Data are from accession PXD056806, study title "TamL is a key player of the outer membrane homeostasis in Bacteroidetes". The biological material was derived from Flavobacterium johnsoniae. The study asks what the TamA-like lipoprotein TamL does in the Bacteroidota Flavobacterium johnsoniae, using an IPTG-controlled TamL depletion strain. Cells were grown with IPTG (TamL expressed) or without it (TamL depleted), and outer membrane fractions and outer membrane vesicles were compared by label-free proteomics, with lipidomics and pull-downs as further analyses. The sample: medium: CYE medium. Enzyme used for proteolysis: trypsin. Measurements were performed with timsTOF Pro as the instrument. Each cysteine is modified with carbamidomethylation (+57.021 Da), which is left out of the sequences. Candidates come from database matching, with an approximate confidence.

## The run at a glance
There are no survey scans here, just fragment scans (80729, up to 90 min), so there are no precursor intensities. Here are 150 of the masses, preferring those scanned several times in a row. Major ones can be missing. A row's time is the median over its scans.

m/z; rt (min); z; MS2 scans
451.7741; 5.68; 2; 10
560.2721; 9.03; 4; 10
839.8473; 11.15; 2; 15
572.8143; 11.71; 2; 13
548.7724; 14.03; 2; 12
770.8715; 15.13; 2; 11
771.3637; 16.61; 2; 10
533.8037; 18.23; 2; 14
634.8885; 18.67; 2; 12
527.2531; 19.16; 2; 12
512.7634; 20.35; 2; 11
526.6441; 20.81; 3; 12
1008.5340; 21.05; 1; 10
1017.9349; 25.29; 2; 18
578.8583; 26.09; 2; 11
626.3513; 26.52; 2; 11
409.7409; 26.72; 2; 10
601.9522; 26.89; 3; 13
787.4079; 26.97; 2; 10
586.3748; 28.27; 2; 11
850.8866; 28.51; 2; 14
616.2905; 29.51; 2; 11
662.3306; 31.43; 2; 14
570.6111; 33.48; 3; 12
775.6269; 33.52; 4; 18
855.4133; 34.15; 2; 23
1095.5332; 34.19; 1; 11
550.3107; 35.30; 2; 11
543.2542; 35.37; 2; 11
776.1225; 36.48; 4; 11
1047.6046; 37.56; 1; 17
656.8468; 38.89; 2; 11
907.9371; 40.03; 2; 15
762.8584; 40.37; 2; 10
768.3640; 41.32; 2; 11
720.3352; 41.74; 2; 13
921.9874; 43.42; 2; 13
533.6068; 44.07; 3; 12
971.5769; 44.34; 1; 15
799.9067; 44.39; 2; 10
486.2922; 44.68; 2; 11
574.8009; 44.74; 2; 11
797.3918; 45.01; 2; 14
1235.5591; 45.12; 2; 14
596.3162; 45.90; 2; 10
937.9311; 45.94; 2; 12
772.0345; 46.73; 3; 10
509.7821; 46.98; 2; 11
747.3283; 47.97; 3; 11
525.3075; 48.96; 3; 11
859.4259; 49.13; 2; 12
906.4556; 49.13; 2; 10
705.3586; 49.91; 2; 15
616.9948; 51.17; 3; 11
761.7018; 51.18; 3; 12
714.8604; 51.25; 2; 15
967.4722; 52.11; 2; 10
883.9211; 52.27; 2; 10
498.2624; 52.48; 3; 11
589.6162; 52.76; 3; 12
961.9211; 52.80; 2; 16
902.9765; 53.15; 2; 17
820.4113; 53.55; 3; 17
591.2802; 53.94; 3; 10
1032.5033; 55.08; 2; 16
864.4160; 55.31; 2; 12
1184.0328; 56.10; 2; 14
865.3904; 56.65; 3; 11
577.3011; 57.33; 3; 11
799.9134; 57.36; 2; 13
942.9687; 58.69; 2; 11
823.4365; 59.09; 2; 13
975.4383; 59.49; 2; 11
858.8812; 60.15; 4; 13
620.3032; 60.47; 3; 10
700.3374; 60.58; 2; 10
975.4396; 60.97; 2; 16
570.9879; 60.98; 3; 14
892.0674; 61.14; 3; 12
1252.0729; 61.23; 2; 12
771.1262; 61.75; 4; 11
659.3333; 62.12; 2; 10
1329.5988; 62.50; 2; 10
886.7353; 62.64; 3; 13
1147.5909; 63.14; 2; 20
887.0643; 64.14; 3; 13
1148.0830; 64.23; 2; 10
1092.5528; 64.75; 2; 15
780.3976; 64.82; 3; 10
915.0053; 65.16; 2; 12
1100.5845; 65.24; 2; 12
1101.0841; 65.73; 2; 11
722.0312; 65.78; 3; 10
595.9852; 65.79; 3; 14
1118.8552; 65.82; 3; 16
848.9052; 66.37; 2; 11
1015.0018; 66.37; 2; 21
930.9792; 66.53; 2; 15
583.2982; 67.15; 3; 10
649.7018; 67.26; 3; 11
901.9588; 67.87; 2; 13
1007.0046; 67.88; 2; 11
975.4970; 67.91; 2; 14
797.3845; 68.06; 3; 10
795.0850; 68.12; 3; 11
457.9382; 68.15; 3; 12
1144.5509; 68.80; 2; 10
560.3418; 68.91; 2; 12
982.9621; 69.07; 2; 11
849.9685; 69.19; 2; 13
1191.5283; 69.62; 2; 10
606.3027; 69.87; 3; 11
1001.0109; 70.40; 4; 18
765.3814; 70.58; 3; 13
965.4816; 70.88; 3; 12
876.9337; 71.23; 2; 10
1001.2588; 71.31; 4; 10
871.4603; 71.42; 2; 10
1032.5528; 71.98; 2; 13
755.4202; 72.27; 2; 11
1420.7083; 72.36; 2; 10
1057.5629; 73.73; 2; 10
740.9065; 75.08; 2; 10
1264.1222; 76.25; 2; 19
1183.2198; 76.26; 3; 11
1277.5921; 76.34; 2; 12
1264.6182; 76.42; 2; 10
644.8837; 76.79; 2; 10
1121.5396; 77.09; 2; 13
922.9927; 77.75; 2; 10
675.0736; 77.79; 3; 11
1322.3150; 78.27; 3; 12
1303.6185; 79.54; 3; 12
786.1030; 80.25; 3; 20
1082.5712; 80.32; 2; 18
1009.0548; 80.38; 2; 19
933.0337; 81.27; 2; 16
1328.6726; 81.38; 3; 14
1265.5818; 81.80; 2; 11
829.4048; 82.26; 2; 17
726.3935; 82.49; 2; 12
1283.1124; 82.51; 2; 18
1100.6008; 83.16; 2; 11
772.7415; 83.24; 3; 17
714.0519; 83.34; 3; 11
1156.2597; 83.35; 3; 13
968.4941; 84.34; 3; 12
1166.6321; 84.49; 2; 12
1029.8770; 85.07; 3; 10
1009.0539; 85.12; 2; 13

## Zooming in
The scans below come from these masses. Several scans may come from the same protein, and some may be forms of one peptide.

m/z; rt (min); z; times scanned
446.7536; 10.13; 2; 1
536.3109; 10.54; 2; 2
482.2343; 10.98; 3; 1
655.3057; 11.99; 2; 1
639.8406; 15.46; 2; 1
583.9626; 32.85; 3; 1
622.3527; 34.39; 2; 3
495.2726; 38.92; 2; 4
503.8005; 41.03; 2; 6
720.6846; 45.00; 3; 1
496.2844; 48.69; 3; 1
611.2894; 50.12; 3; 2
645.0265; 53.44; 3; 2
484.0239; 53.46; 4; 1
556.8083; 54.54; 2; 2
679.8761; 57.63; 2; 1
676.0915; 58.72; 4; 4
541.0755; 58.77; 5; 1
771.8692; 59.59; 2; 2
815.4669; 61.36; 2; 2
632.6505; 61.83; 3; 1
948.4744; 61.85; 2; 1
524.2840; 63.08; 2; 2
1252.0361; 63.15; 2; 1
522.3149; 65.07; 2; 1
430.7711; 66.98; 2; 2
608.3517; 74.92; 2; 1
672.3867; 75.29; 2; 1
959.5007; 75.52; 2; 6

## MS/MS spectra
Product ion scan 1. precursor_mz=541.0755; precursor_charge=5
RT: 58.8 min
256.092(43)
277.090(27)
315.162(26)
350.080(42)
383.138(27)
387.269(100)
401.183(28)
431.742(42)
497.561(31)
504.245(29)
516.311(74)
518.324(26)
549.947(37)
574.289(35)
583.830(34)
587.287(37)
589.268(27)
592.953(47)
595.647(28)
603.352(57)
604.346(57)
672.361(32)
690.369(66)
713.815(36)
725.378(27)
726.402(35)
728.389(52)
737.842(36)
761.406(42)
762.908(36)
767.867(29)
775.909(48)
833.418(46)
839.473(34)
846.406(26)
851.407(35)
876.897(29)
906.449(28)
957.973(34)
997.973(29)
Call: IKEGIDDAKHNLQDSFEASSEVLR (0.90)
Annotated peaks:
387.269	y3
516.311	y4
603.352	y5
690.369	y6
761.406	y7
906.449	b16++
672.361	y6-H2O
997.973	b18-NH3++
315.162	internal-KEG

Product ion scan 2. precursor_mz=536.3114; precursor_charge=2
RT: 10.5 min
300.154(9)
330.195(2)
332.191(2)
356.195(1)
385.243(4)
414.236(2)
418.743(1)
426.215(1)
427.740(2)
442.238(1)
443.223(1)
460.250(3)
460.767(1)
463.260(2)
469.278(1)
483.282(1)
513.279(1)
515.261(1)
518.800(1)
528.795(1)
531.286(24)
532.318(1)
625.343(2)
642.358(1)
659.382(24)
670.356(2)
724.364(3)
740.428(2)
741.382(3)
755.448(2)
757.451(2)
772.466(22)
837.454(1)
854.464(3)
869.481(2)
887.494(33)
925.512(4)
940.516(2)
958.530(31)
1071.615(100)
Call: LADLKAQNAK (0.99)
Annotated peaks:
332.191	y3
460.250	y4
531.286	y5
659.382	y6
330.195	y6++
772.466	y7
887.494	y8
958.530	y9
300.154	b3
740.428	b7
854.464	b8
427.740	b8++
925.512	b9
463.260	b9++
442.238	y4-H2O
443.223	y4-NH3
642.358	y6-NH3
755.448	y7-NH3
869.481	y8-H2O
940.516	y9-H2O
837.454	b8-NH3
1071.615	p

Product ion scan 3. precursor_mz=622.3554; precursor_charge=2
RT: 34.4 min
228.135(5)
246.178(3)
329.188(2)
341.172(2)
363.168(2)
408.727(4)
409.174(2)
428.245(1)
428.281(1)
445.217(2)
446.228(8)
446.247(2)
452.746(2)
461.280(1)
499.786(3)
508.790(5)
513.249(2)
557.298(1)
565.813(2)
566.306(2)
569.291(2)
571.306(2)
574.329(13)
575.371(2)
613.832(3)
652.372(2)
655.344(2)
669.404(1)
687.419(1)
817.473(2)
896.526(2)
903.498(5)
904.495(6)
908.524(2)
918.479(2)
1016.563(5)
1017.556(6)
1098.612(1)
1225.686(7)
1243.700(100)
Call: LNISEIKPSSR (0.99)
Annotated peaks:
446.228	y4
574.329	y5
687.419	y6
408.727	y7++
903.498	y8
1016.563	y9
508.790	y9++
565.813	y10++
228.135	b2
428.245	b4
557.298	b5
669.404	y6-H2O
499.786	y9-H2O++
652.372	b6-H2O
613.832	p-NH3++
1243.700	p

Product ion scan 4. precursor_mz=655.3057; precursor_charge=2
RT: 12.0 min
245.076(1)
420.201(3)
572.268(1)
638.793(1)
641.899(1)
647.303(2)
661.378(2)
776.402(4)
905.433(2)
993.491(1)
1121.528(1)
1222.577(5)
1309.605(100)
Call: STESEDKINMR (0.90)
Annotated peaks:
420.201	y3
661.378	y5
776.402	y6
905.433	y7
1121.528	y9
1222.577	y10
1309.605	p

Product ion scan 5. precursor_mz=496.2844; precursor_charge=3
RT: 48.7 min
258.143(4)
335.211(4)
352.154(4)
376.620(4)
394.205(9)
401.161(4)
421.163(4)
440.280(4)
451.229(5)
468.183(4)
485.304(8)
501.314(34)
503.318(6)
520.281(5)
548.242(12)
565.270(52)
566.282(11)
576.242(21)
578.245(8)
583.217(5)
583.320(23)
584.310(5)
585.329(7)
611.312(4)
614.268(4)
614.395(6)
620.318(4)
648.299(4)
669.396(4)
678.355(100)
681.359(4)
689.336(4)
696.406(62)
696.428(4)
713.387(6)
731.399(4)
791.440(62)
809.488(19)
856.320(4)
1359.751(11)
Call: KKDPNIILNFER (0.90)
Annotated peaks:
451.229	y3
565.270	y4
678.355	y5
791.440	y6
583.320	b5
696.406	b6
809.488	b7
548.242	y4-NH3

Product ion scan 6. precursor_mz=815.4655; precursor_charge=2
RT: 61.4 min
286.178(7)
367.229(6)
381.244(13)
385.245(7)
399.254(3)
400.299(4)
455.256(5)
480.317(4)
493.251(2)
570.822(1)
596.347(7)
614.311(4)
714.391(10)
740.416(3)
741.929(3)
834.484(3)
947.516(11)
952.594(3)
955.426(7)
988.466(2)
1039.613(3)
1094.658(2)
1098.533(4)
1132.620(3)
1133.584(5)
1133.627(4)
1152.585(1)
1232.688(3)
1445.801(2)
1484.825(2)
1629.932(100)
Call: LATIVNADKIVVMDK (0.90)
Annotated peaks:
947.516	y8
1132.620	y10
1445.801	y13
286.178	b3
399.254	b4
1039.613	b10
714.391	y13-H2O++
381.244	b4-H2O
480.317	b5-H2O
455.256	b9-NH3++
1629.932	p
385.245	internal-ATIV

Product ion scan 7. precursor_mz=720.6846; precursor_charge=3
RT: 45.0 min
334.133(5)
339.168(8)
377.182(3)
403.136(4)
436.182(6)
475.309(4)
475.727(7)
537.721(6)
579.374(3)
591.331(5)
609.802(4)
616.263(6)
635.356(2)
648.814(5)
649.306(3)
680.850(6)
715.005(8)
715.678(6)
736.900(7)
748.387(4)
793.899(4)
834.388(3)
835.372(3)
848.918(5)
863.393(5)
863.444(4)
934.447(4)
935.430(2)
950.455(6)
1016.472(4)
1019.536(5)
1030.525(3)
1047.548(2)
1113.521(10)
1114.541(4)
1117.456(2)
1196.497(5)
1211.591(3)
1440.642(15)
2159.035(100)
Call: KGEMQFGGVIYSDSADKATR (0.90)
Annotated peaks:
748.387	y7
950.455	y9
475.727	y9++
1113.521	y10
793.899	y15++
1016.472	y19++
835.372	b8
934.447	b9
1047.548	b10
649.306	b12++
848.918	y16-H2O++
834.388	b16-H2O++
1019.536	a10
715.005	p-NH3+++

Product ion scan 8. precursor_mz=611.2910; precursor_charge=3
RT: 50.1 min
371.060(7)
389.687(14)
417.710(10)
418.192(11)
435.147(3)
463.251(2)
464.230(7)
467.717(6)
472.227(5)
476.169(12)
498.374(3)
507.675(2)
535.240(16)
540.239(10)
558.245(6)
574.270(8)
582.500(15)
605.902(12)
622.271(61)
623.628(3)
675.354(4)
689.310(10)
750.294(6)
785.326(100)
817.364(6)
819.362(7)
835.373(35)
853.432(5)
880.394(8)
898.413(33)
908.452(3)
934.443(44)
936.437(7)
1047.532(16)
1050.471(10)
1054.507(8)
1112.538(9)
Relative to scan 7, this peptide measures about 328.18 Da lighter. Shared peaks include scan 7's b8, b9 and b10. Shifted by that mass: that scan's y9 to 622.271 (y6 here), y10 to 785.326 (y7 here).
Call: KGEMQFGGVIYSDSADK (0.90)
Annotated peaks:
535.240	y5
622.271	y6
785.326	y7
898.413	y8
1054.507	y10
574.270	b5
389.687	b7++
835.373	b8
418.192	b8++
934.443	b9
1047.532	b10
880.394	y8-H2O
817.364	b8-H2O

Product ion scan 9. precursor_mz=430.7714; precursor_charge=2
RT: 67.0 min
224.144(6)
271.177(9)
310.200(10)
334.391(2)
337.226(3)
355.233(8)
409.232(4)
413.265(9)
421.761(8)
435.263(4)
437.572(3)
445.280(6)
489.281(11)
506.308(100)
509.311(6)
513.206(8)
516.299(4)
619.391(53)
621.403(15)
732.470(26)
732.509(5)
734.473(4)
Call: QLIAFLR (0.98)
Annotated peaks:
435.263	y3
506.308	y4
619.391	y5
310.200	y5++
732.470	y6
355.233	b3
271.177	y2-NH3
489.281	y4-NH3
337.226	b3-H2O
421.761	p-H2O++
445.280	internal-LIAF

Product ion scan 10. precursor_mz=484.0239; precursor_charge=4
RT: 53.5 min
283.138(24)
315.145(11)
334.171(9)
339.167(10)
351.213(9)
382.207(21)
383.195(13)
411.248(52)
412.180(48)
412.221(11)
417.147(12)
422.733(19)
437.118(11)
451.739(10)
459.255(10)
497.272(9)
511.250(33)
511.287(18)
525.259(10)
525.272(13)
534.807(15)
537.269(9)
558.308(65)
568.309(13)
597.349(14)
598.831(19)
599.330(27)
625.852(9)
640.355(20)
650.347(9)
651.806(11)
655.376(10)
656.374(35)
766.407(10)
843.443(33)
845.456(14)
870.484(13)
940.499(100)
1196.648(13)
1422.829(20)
Call: VPANEIIGAKPGEVFVHR (0.99)
Annotated peaks:
411.248	y3
558.308	y4
843.443	y7
940.499	y8
534.807	y9++
1196.648	y11
598.831	y11++
655.376	y12++
1422.829	y13
459.255	y17++++
382.207	b4
511.250	b5
640.355	y5-NH3
283.138	internal-PAN
412.180	internal-PANE
412.221	internal-KPGE
599.330	y11++ 13C

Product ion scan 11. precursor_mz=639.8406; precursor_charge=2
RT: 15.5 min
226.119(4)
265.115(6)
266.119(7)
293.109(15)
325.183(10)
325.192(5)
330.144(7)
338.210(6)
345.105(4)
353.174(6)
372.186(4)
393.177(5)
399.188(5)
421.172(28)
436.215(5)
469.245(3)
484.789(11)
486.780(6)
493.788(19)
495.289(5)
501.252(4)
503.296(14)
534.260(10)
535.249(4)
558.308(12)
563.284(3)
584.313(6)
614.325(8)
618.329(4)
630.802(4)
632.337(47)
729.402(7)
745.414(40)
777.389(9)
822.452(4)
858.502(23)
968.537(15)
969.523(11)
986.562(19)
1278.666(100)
Call: YEQILENNKK (0.99)
Annotated peaks:
503.296	y4
632.337	y5
745.414	y6
858.502	y7
986.562	y8
493.788	y8++
558.308	y9++
293.109	b2
421.172	b3
534.260	b4
614.325	y5-H2O
968.537	y8-H2O
969.523	y8-NH3
484.789	y8-H2O++
265.115	a2
393.177	a3
1278.666	p

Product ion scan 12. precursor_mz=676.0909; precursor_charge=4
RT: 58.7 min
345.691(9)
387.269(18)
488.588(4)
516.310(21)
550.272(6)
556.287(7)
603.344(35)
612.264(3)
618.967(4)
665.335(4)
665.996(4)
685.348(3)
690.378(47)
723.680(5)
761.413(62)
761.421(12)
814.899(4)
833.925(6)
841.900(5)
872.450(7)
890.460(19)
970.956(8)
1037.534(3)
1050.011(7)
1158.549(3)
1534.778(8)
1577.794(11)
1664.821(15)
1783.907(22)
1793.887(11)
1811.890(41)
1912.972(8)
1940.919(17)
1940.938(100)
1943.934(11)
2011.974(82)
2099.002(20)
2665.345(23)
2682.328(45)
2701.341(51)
Same neutral mass as scan 1, at another charge and at about the same time. The peaks in common include scan 1's y3, y4, y5, y6 and y7.
Call: IKEGIDDAKHNLQDSFEASSEVLR (0.90)
Annotated peaks:
387.269	y3
516.310	y4
603.344	y5
690.378	y6
345.691	y6++
761.413	y7
890.460	y8
1037.534	y9
1577.794	b14
1664.821	b15
1811.890	b16
1940.938	b17
970.956	b17++
2011.974	b18
2099.002	b19
1050.011	b19++
872.450	y8-H2O
1912.972	y17-H2O
1793.887	b16-H2O
2701.341	p

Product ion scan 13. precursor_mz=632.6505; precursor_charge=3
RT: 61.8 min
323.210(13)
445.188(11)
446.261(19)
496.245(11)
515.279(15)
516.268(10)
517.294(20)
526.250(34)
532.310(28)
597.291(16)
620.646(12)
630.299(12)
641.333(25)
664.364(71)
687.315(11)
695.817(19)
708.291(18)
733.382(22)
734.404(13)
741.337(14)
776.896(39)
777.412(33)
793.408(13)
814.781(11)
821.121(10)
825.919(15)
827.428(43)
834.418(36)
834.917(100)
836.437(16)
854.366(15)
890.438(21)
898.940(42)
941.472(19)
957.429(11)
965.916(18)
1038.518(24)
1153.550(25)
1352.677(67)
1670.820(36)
Call: VEDSLAKDPNYFADLAK (0.99)
Annotated peaks:
446.261	y4
517.294	y5
664.364	y6
827.428	y7
941.472	y8
1038.518	y9
1153.550	y10
641.333	y11++
1352.677	y12
733.382	y13++
776.896	y14++
834.418	y15++
898.940	y16++
825.919	y15-NH3++
890.438	y16-NH3++
526.250	b5-H2O
597.291	b6-H2O
445.188	internal-EDSL

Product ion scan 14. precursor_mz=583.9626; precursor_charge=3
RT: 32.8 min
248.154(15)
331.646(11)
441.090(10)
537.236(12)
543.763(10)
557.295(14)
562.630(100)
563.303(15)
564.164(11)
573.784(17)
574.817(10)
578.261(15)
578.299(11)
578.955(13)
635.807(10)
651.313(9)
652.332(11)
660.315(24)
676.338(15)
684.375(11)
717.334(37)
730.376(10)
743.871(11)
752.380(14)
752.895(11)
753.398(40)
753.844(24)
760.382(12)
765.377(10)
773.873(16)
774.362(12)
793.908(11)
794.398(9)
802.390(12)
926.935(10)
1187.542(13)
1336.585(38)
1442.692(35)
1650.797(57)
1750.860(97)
Call: VM[Oxidation]GYHRPVESFNIGK (0.98)
Annotated peaks:
794.398	y7
752.380	y13++
1650.797	y14
660.315	b11++
717.334	b12++
773.873	b13++
802.390	b14++
743.871	y13-NH3++
578.261	b10-NH3++
651.313	b11-H2O++
765.377	b13-NH3++
562.630	p-CH4SO+++

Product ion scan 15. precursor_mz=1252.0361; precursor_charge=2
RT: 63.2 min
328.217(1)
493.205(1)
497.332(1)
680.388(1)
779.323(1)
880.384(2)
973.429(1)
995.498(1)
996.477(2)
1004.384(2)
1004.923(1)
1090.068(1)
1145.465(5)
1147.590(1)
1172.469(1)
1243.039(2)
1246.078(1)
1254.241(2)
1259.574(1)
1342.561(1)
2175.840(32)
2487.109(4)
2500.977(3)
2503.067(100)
Call: TLIPAPSTEDNTCACSECAFMK (0.60); alternatively something unlisted (0.40)
Annotated peaks:
1004.384	y17++
2175.840	y19
328.217	b3
680.388	b7
1243.039	p-H2O++
2503.067	p

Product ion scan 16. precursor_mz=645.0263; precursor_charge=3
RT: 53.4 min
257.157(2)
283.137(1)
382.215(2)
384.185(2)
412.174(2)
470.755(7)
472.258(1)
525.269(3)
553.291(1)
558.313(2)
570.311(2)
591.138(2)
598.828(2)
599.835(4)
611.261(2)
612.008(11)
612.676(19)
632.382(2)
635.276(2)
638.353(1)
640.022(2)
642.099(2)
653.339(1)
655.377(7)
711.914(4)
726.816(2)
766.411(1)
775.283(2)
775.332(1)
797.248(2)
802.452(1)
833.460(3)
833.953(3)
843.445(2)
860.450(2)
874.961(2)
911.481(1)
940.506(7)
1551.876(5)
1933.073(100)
Same neutral mass as scan 10, at another charge and at about the same time. The peaks in common include scan 10's b4, y4, y7, y8, y11++ and y12++.
Call: VPANEIIGAKPGEVFVHR (0.99)
Annotated peaks:
558.313	y4
843.445	y7
940.506	y8
470.755	y8++
570.311	y10++
598.828	y11++
655.377	y12++
711.914	y13++
1551.876	y14
833.460	y15++
612.008	y17+++
382.215	b4
860.450	y16-NH3++
802.452	b16-H2O++
1933.073	p
525.269	internal-PANEI
638.353	internal-PANEII

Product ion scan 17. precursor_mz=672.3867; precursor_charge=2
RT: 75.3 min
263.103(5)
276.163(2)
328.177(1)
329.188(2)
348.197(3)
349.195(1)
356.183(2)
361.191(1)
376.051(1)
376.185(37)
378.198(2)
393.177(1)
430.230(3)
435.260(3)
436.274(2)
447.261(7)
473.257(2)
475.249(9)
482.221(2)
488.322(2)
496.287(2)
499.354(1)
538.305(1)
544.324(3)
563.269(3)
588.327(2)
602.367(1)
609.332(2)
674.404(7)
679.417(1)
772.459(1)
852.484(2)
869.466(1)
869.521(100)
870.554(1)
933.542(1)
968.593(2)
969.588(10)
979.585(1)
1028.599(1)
Call: FDLVPVGQLVTR (0.99)
Annotated peaks:
276.163	y2
488.322	y4
772.459	y7
869.521	y8
435.260	y8++
968.593	y9
263.103	b2
376.185	b3
475.249	b4
852.484	y8-NH3
348.197	a3
447.261	a4

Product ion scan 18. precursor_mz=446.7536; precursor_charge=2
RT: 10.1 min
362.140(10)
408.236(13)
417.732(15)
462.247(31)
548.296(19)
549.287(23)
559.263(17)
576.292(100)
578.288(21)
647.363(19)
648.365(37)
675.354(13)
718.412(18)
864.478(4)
Call: RFSANVAK (0.90)
Annotated peaks:
462.247	b4
576.292	b5
675.354	b6
559.263	b5-NH3
548.296	a5
647.363	a6

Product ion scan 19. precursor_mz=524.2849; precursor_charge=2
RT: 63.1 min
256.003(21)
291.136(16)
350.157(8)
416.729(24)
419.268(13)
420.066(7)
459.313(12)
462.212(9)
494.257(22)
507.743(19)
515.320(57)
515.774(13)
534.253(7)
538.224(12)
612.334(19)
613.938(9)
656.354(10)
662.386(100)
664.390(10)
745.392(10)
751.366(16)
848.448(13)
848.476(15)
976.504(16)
Call: AGAWFPITGK (0.90)
Annotated peaks:
515.320	y5
662.386	y6
848.476	y7
515.774	p-NH3++
462.212	internal-GAWF

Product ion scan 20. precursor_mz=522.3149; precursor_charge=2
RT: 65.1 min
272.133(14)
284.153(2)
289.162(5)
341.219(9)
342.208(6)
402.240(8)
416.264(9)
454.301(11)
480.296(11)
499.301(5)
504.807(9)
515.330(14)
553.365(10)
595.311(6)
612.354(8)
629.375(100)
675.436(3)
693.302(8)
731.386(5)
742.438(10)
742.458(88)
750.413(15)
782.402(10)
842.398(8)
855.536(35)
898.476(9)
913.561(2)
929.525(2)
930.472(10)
Call: STIINLLNR (0.99)
Annotated peaks:
289.162	y2
402.240	y3
515.330	y4
629.375	y5
742.458	y6
855.536	y7
272.133	y2-NH3
612.354	y5-NH3
341.219	internal-IIN
454.301	internal-IINL

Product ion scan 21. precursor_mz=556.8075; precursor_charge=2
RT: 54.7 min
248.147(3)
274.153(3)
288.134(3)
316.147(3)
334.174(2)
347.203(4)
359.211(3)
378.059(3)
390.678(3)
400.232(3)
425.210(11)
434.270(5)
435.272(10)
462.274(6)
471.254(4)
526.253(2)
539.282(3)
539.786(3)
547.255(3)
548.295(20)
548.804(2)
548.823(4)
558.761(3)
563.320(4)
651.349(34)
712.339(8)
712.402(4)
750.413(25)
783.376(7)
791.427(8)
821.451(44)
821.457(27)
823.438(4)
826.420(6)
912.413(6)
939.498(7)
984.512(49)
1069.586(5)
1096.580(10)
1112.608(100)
Call: no peptide assigned

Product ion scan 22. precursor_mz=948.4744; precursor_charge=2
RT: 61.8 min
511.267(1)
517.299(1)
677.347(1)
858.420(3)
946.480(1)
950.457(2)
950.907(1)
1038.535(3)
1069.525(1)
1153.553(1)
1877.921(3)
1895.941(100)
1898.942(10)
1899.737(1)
The same neutral mass as scan 13, at another charge and at about the same time. Shared peaks include that scan's y5, y9 and y10.
Call: VEDSLAKDPNYFADLAK (0.90)
Annotated peaks:
517.299	y5
1038.535	y9
1153.553	y10
858.420	b8
1069.525	b10
1895.941	p

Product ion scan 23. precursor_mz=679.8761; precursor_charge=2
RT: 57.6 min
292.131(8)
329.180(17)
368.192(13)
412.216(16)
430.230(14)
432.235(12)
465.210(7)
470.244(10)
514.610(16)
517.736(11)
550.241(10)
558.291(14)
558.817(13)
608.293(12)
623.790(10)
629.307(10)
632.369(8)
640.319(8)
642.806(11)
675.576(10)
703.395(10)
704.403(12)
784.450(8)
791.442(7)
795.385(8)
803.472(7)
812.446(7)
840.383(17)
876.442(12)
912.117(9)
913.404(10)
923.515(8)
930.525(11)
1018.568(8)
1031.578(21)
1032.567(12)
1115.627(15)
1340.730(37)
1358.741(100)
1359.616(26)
Call: KDPNIILNFER (0.90)
Annotated peaks:
791.442	y6
1018.568	y8
1115.627	y9
1358.741	p
Likely interfering peptide: TNLTGAVASIDVAK, charge 2, m/z 680.37; its peaks: b3 329.180, b4 430.230, b6 558.291, y7 703.395, y10 930.525, y11 1031.578

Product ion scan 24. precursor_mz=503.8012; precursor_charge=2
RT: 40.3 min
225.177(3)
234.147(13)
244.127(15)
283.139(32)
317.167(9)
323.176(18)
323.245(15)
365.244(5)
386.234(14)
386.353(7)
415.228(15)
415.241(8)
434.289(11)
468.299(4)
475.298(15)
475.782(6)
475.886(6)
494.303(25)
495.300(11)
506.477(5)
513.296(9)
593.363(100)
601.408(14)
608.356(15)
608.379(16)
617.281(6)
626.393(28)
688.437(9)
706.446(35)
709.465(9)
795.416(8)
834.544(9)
Call: GDKIVLFSK (0.99)
Annotated peaks:
234.147	y2
494.303	y4
593.363	y5
706.446	y6
834.544	y7
475.298	y8++
513.296	b5
626.393	b6
688.437	y6-H2O
283.139	b3-H2O
495.300	b5-H2O
608.379	b6-H2O

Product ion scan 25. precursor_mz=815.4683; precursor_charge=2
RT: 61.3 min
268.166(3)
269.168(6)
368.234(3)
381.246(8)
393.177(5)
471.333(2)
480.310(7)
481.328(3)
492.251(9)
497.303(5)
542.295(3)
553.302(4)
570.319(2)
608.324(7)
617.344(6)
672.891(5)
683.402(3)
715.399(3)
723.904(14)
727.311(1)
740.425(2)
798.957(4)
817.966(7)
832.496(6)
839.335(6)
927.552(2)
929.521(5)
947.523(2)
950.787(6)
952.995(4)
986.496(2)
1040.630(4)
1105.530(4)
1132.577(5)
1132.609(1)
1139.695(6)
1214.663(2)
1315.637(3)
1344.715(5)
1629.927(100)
Call: LATIVNADKIVVMDK (0.90)
Annotated peaks:
393.177	y3
492.251	y4
832.496	y7
947.523	y8
1132.609	y10
672.891	y12++
683.402	b7
929.521	y8-H2O
1214.663	y11-NH3
268.166	b3-H2O
381.246	b4-H2O
480.310	b5-H2O
1629.927	p

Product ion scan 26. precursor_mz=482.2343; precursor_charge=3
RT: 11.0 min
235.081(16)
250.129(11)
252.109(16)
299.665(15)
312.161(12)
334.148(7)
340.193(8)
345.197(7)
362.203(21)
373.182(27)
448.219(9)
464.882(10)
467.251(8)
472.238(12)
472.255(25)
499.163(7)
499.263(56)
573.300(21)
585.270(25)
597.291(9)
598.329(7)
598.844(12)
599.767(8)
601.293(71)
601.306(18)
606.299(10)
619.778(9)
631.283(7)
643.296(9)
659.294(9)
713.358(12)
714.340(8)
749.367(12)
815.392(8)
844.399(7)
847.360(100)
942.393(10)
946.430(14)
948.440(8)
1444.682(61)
Call: SERVEMDVHNTK (0.99)
Annotated peaks:
362.203	y3
499.263	y4
598.329	y5
299.665	y5++
713.358	y6
844.399	y7
373.182	b3
472.255	b4
601.293	b5
847.360	b7
946.430	b8
606.299	y10-NH3++
573.300	a5
1444.682	p
252.109	internal-HN

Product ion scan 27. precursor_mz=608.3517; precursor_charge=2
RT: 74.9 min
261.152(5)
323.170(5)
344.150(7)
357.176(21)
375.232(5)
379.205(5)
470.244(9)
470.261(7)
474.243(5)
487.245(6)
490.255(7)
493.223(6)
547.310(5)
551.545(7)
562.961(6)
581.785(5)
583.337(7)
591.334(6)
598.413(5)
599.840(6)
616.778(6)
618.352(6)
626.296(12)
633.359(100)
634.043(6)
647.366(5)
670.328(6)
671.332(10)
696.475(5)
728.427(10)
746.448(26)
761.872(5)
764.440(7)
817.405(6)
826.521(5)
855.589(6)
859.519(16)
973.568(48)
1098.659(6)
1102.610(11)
Call: IENLIPFIEK (0.99)
Annotated peaks:
633.359	y5
746.448	y6
859.519	y7
973.568	y8
1102.610	y9
357.176	b3
470.261	b4
583.337	b5
728.427	y6-H2O
599.840	p-NH3++

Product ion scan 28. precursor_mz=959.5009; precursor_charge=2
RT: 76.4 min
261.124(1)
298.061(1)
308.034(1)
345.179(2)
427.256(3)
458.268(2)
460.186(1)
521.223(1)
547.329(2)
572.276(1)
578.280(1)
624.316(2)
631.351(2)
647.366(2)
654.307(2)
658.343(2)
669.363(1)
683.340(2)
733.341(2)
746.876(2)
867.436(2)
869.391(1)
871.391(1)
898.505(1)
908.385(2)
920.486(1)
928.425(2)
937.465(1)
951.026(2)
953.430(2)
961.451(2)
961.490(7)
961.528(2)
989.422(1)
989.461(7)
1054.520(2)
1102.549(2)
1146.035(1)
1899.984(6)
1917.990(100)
Call: no reliable match

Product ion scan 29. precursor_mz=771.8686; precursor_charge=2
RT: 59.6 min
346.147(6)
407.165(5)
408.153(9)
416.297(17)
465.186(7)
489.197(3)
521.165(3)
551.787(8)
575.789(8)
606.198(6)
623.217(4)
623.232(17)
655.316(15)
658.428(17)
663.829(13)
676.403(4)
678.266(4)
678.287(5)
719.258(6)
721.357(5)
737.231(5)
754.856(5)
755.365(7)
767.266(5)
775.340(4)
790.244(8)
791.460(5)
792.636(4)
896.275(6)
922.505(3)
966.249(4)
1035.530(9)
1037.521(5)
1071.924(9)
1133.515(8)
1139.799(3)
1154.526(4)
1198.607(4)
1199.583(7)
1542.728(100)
Call: TDQYDMMEIIKR (0.99)
Annotated peaks:
416.297	y3
658.428	y5
1035.530	y8
1198.607	y9
663.829	y10++
721.357	y11++
623.232	b5
655.316	y10-NH3++
606.198	b5-NH3
737.231	b6-NH3
1542.728	p

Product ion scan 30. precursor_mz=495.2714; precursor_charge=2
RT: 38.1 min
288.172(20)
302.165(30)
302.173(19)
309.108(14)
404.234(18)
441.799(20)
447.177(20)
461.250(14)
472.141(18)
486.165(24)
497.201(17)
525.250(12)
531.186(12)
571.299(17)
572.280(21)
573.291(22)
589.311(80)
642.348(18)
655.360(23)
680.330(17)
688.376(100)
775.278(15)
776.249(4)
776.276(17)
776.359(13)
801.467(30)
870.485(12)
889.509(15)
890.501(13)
Call: TSIVQGAWK (0.99)
Annotated peaks:
404.234	y3
461.250	y4
589.311	y5
688.376	y6
801.467	y7
302.173	b3
572.280	y5-NH3
870.485	y8-H2O

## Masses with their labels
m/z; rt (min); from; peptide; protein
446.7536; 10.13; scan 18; RFSANVAK; Probable ATP-binding protein YbiT (A0A1M6XU67)
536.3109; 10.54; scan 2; LADLKAQNAK; Gas vesicle protein (A5FL77)
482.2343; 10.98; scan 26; SERVEMDVHNTK; Efflux transporter, RND family, MFP subunit (A5FBW7)
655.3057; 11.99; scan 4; STESEDKINMR; gmk
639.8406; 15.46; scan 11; YEQILENNKK; Carbonic anhydrase 2 (A0A1M5IZK7)
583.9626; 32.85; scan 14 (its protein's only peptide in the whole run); VM[Oxidation]GYHRPVESFNIGK; Uncharacterized protein (A5FCK5) (rests on one peptide)
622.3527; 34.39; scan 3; LNISEIKPSSR; Probable ATP-binding protein YbiT (A0A1M6XU67)
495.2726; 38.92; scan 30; TSIVQGAWK; Carbonic anhydrase 2 (A0A1M5IZK7)
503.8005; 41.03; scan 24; GDKIVLFSK; Probable ATP-binding protein YbiT (A0A1M6XU67)
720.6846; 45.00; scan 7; KGEMQFGGVIYSDSADKATR; Acetyl-CoA carboxylase, carboxyltransferase component (A0A1M7BET7)
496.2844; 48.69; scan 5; KKDPNIILNFER; Copper resistance protein CopD (A5FCK7)
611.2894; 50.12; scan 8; KGEMQFGGVIYSDSADK; Acetyl-CoA carboxylase, carboxyltransferase component (A0A1M7BET7)
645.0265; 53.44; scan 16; VPANEIIGAKPGEVFVHR; Carbonic anhydrase 2 (A0A1M5IZK7)
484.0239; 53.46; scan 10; VPANEIIGAKPGEVFVHR; Carbonic anhydrase 2 (A0A1M5IZK7)
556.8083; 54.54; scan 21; unknown; -
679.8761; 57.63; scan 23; KDPNIILNFER; Copper resistance protein CopD (A5FCK7)
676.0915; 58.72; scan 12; IKEGIDDAKHNLQDSFEASSEVLR; Gas vesicle protein (A5FL77)
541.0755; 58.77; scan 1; IKEGIDDAKHNLQDSFEASSEVLR; Gas vesicle protein (A5FL77)
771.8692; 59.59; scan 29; TDQYDMMEIIKR; Acetyl-CoA carboxylase, carboxyltransferase component (A0A1M7BET7)
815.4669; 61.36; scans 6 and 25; LATIVNADKIVVMDK; ABC-type multidrug transport system, ATPase and permease component (A0A1M5IPG6)
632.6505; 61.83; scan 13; VEDSLAKDPNYFADLAK; Carbonic anhydrase 2 (A0A1M5IZK7)
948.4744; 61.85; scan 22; VEDSLAKDPNYFADLAK; Carbonic anhydrase 2 (A0A1M5IZK7)
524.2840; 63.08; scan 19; AGAWFPITGK; Acetyl-CoA carboxylase, carboxyltransferase component (A0A1M7BET7)
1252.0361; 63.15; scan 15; TLIPAPSTEDNTCACSECAFMK (uncertain); nadA, if the peptide is right
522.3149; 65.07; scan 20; STIINLLNR; ABC-type multidrug transport system, ATPase and permease component (A0A1M5IPG6)
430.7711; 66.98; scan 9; QLIAFLR; ABC-type multidrug transport system, ATPase and permease component (A0A1M5IPG6)
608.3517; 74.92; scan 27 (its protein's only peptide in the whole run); IENLIPFIEK; Nucleoside-diphosphate-sugar epimerase (A0A1M5RA80) (rests on one peptide)
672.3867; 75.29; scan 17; FDLVPVGQLVTR; ABC-type multidrug transport system, ATPase and permease component (A0A1M5IPG6)
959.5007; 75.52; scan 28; unknown; -

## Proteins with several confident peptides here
- Scans 1, 2 and 12: 2 peptides of Gas vesicle protein (Fjoh_1010, A5FL77). These scans cover residues 37-60 and 96-105 of its 108 residues.
- Scans 3, 18 and 24: 3 peptides of Probable ATP-binding protein YbiT (SAMN05444388_10220, A0A1M6XU67). These scans cover residues 269-276, 290-300 and 343-351 of its 539 residues.
- Scans 5 and 23: 2 peptides of Copper resistance protein CopD (Fjoh_4061, A5FCK7). These scans cover residues 36-47 of its 148 residues.
- Scans 6, 9, 17, 20 and 25: 4 peptides of ABC-type multidrug transport system, ATPase and permease component (SAMN05444388_102198, A0A1M5IPG6). These scans cover residues 114-125, 383-391, 486-492 and 538-552 of its 584 residues.
- Scans 7, 8, 19 and 29: 4 peptides of Acetyl-CoA carboxylase, carboxyltransferase component (SAMN05444388_105291, A0A1M7BET7). These scans cover residues 106-115, 290-301 and 345-364 of its 542 residues.
- Scans 10, 11, 13, 16, 22 and 30: 4 peptides of Carbonic anhydrase 2 (SAMN05444388_102319, A0A1M5IZK7). These scans cover residues 19-28, 30-46, 62-79 and 177-185 of its 225 residues.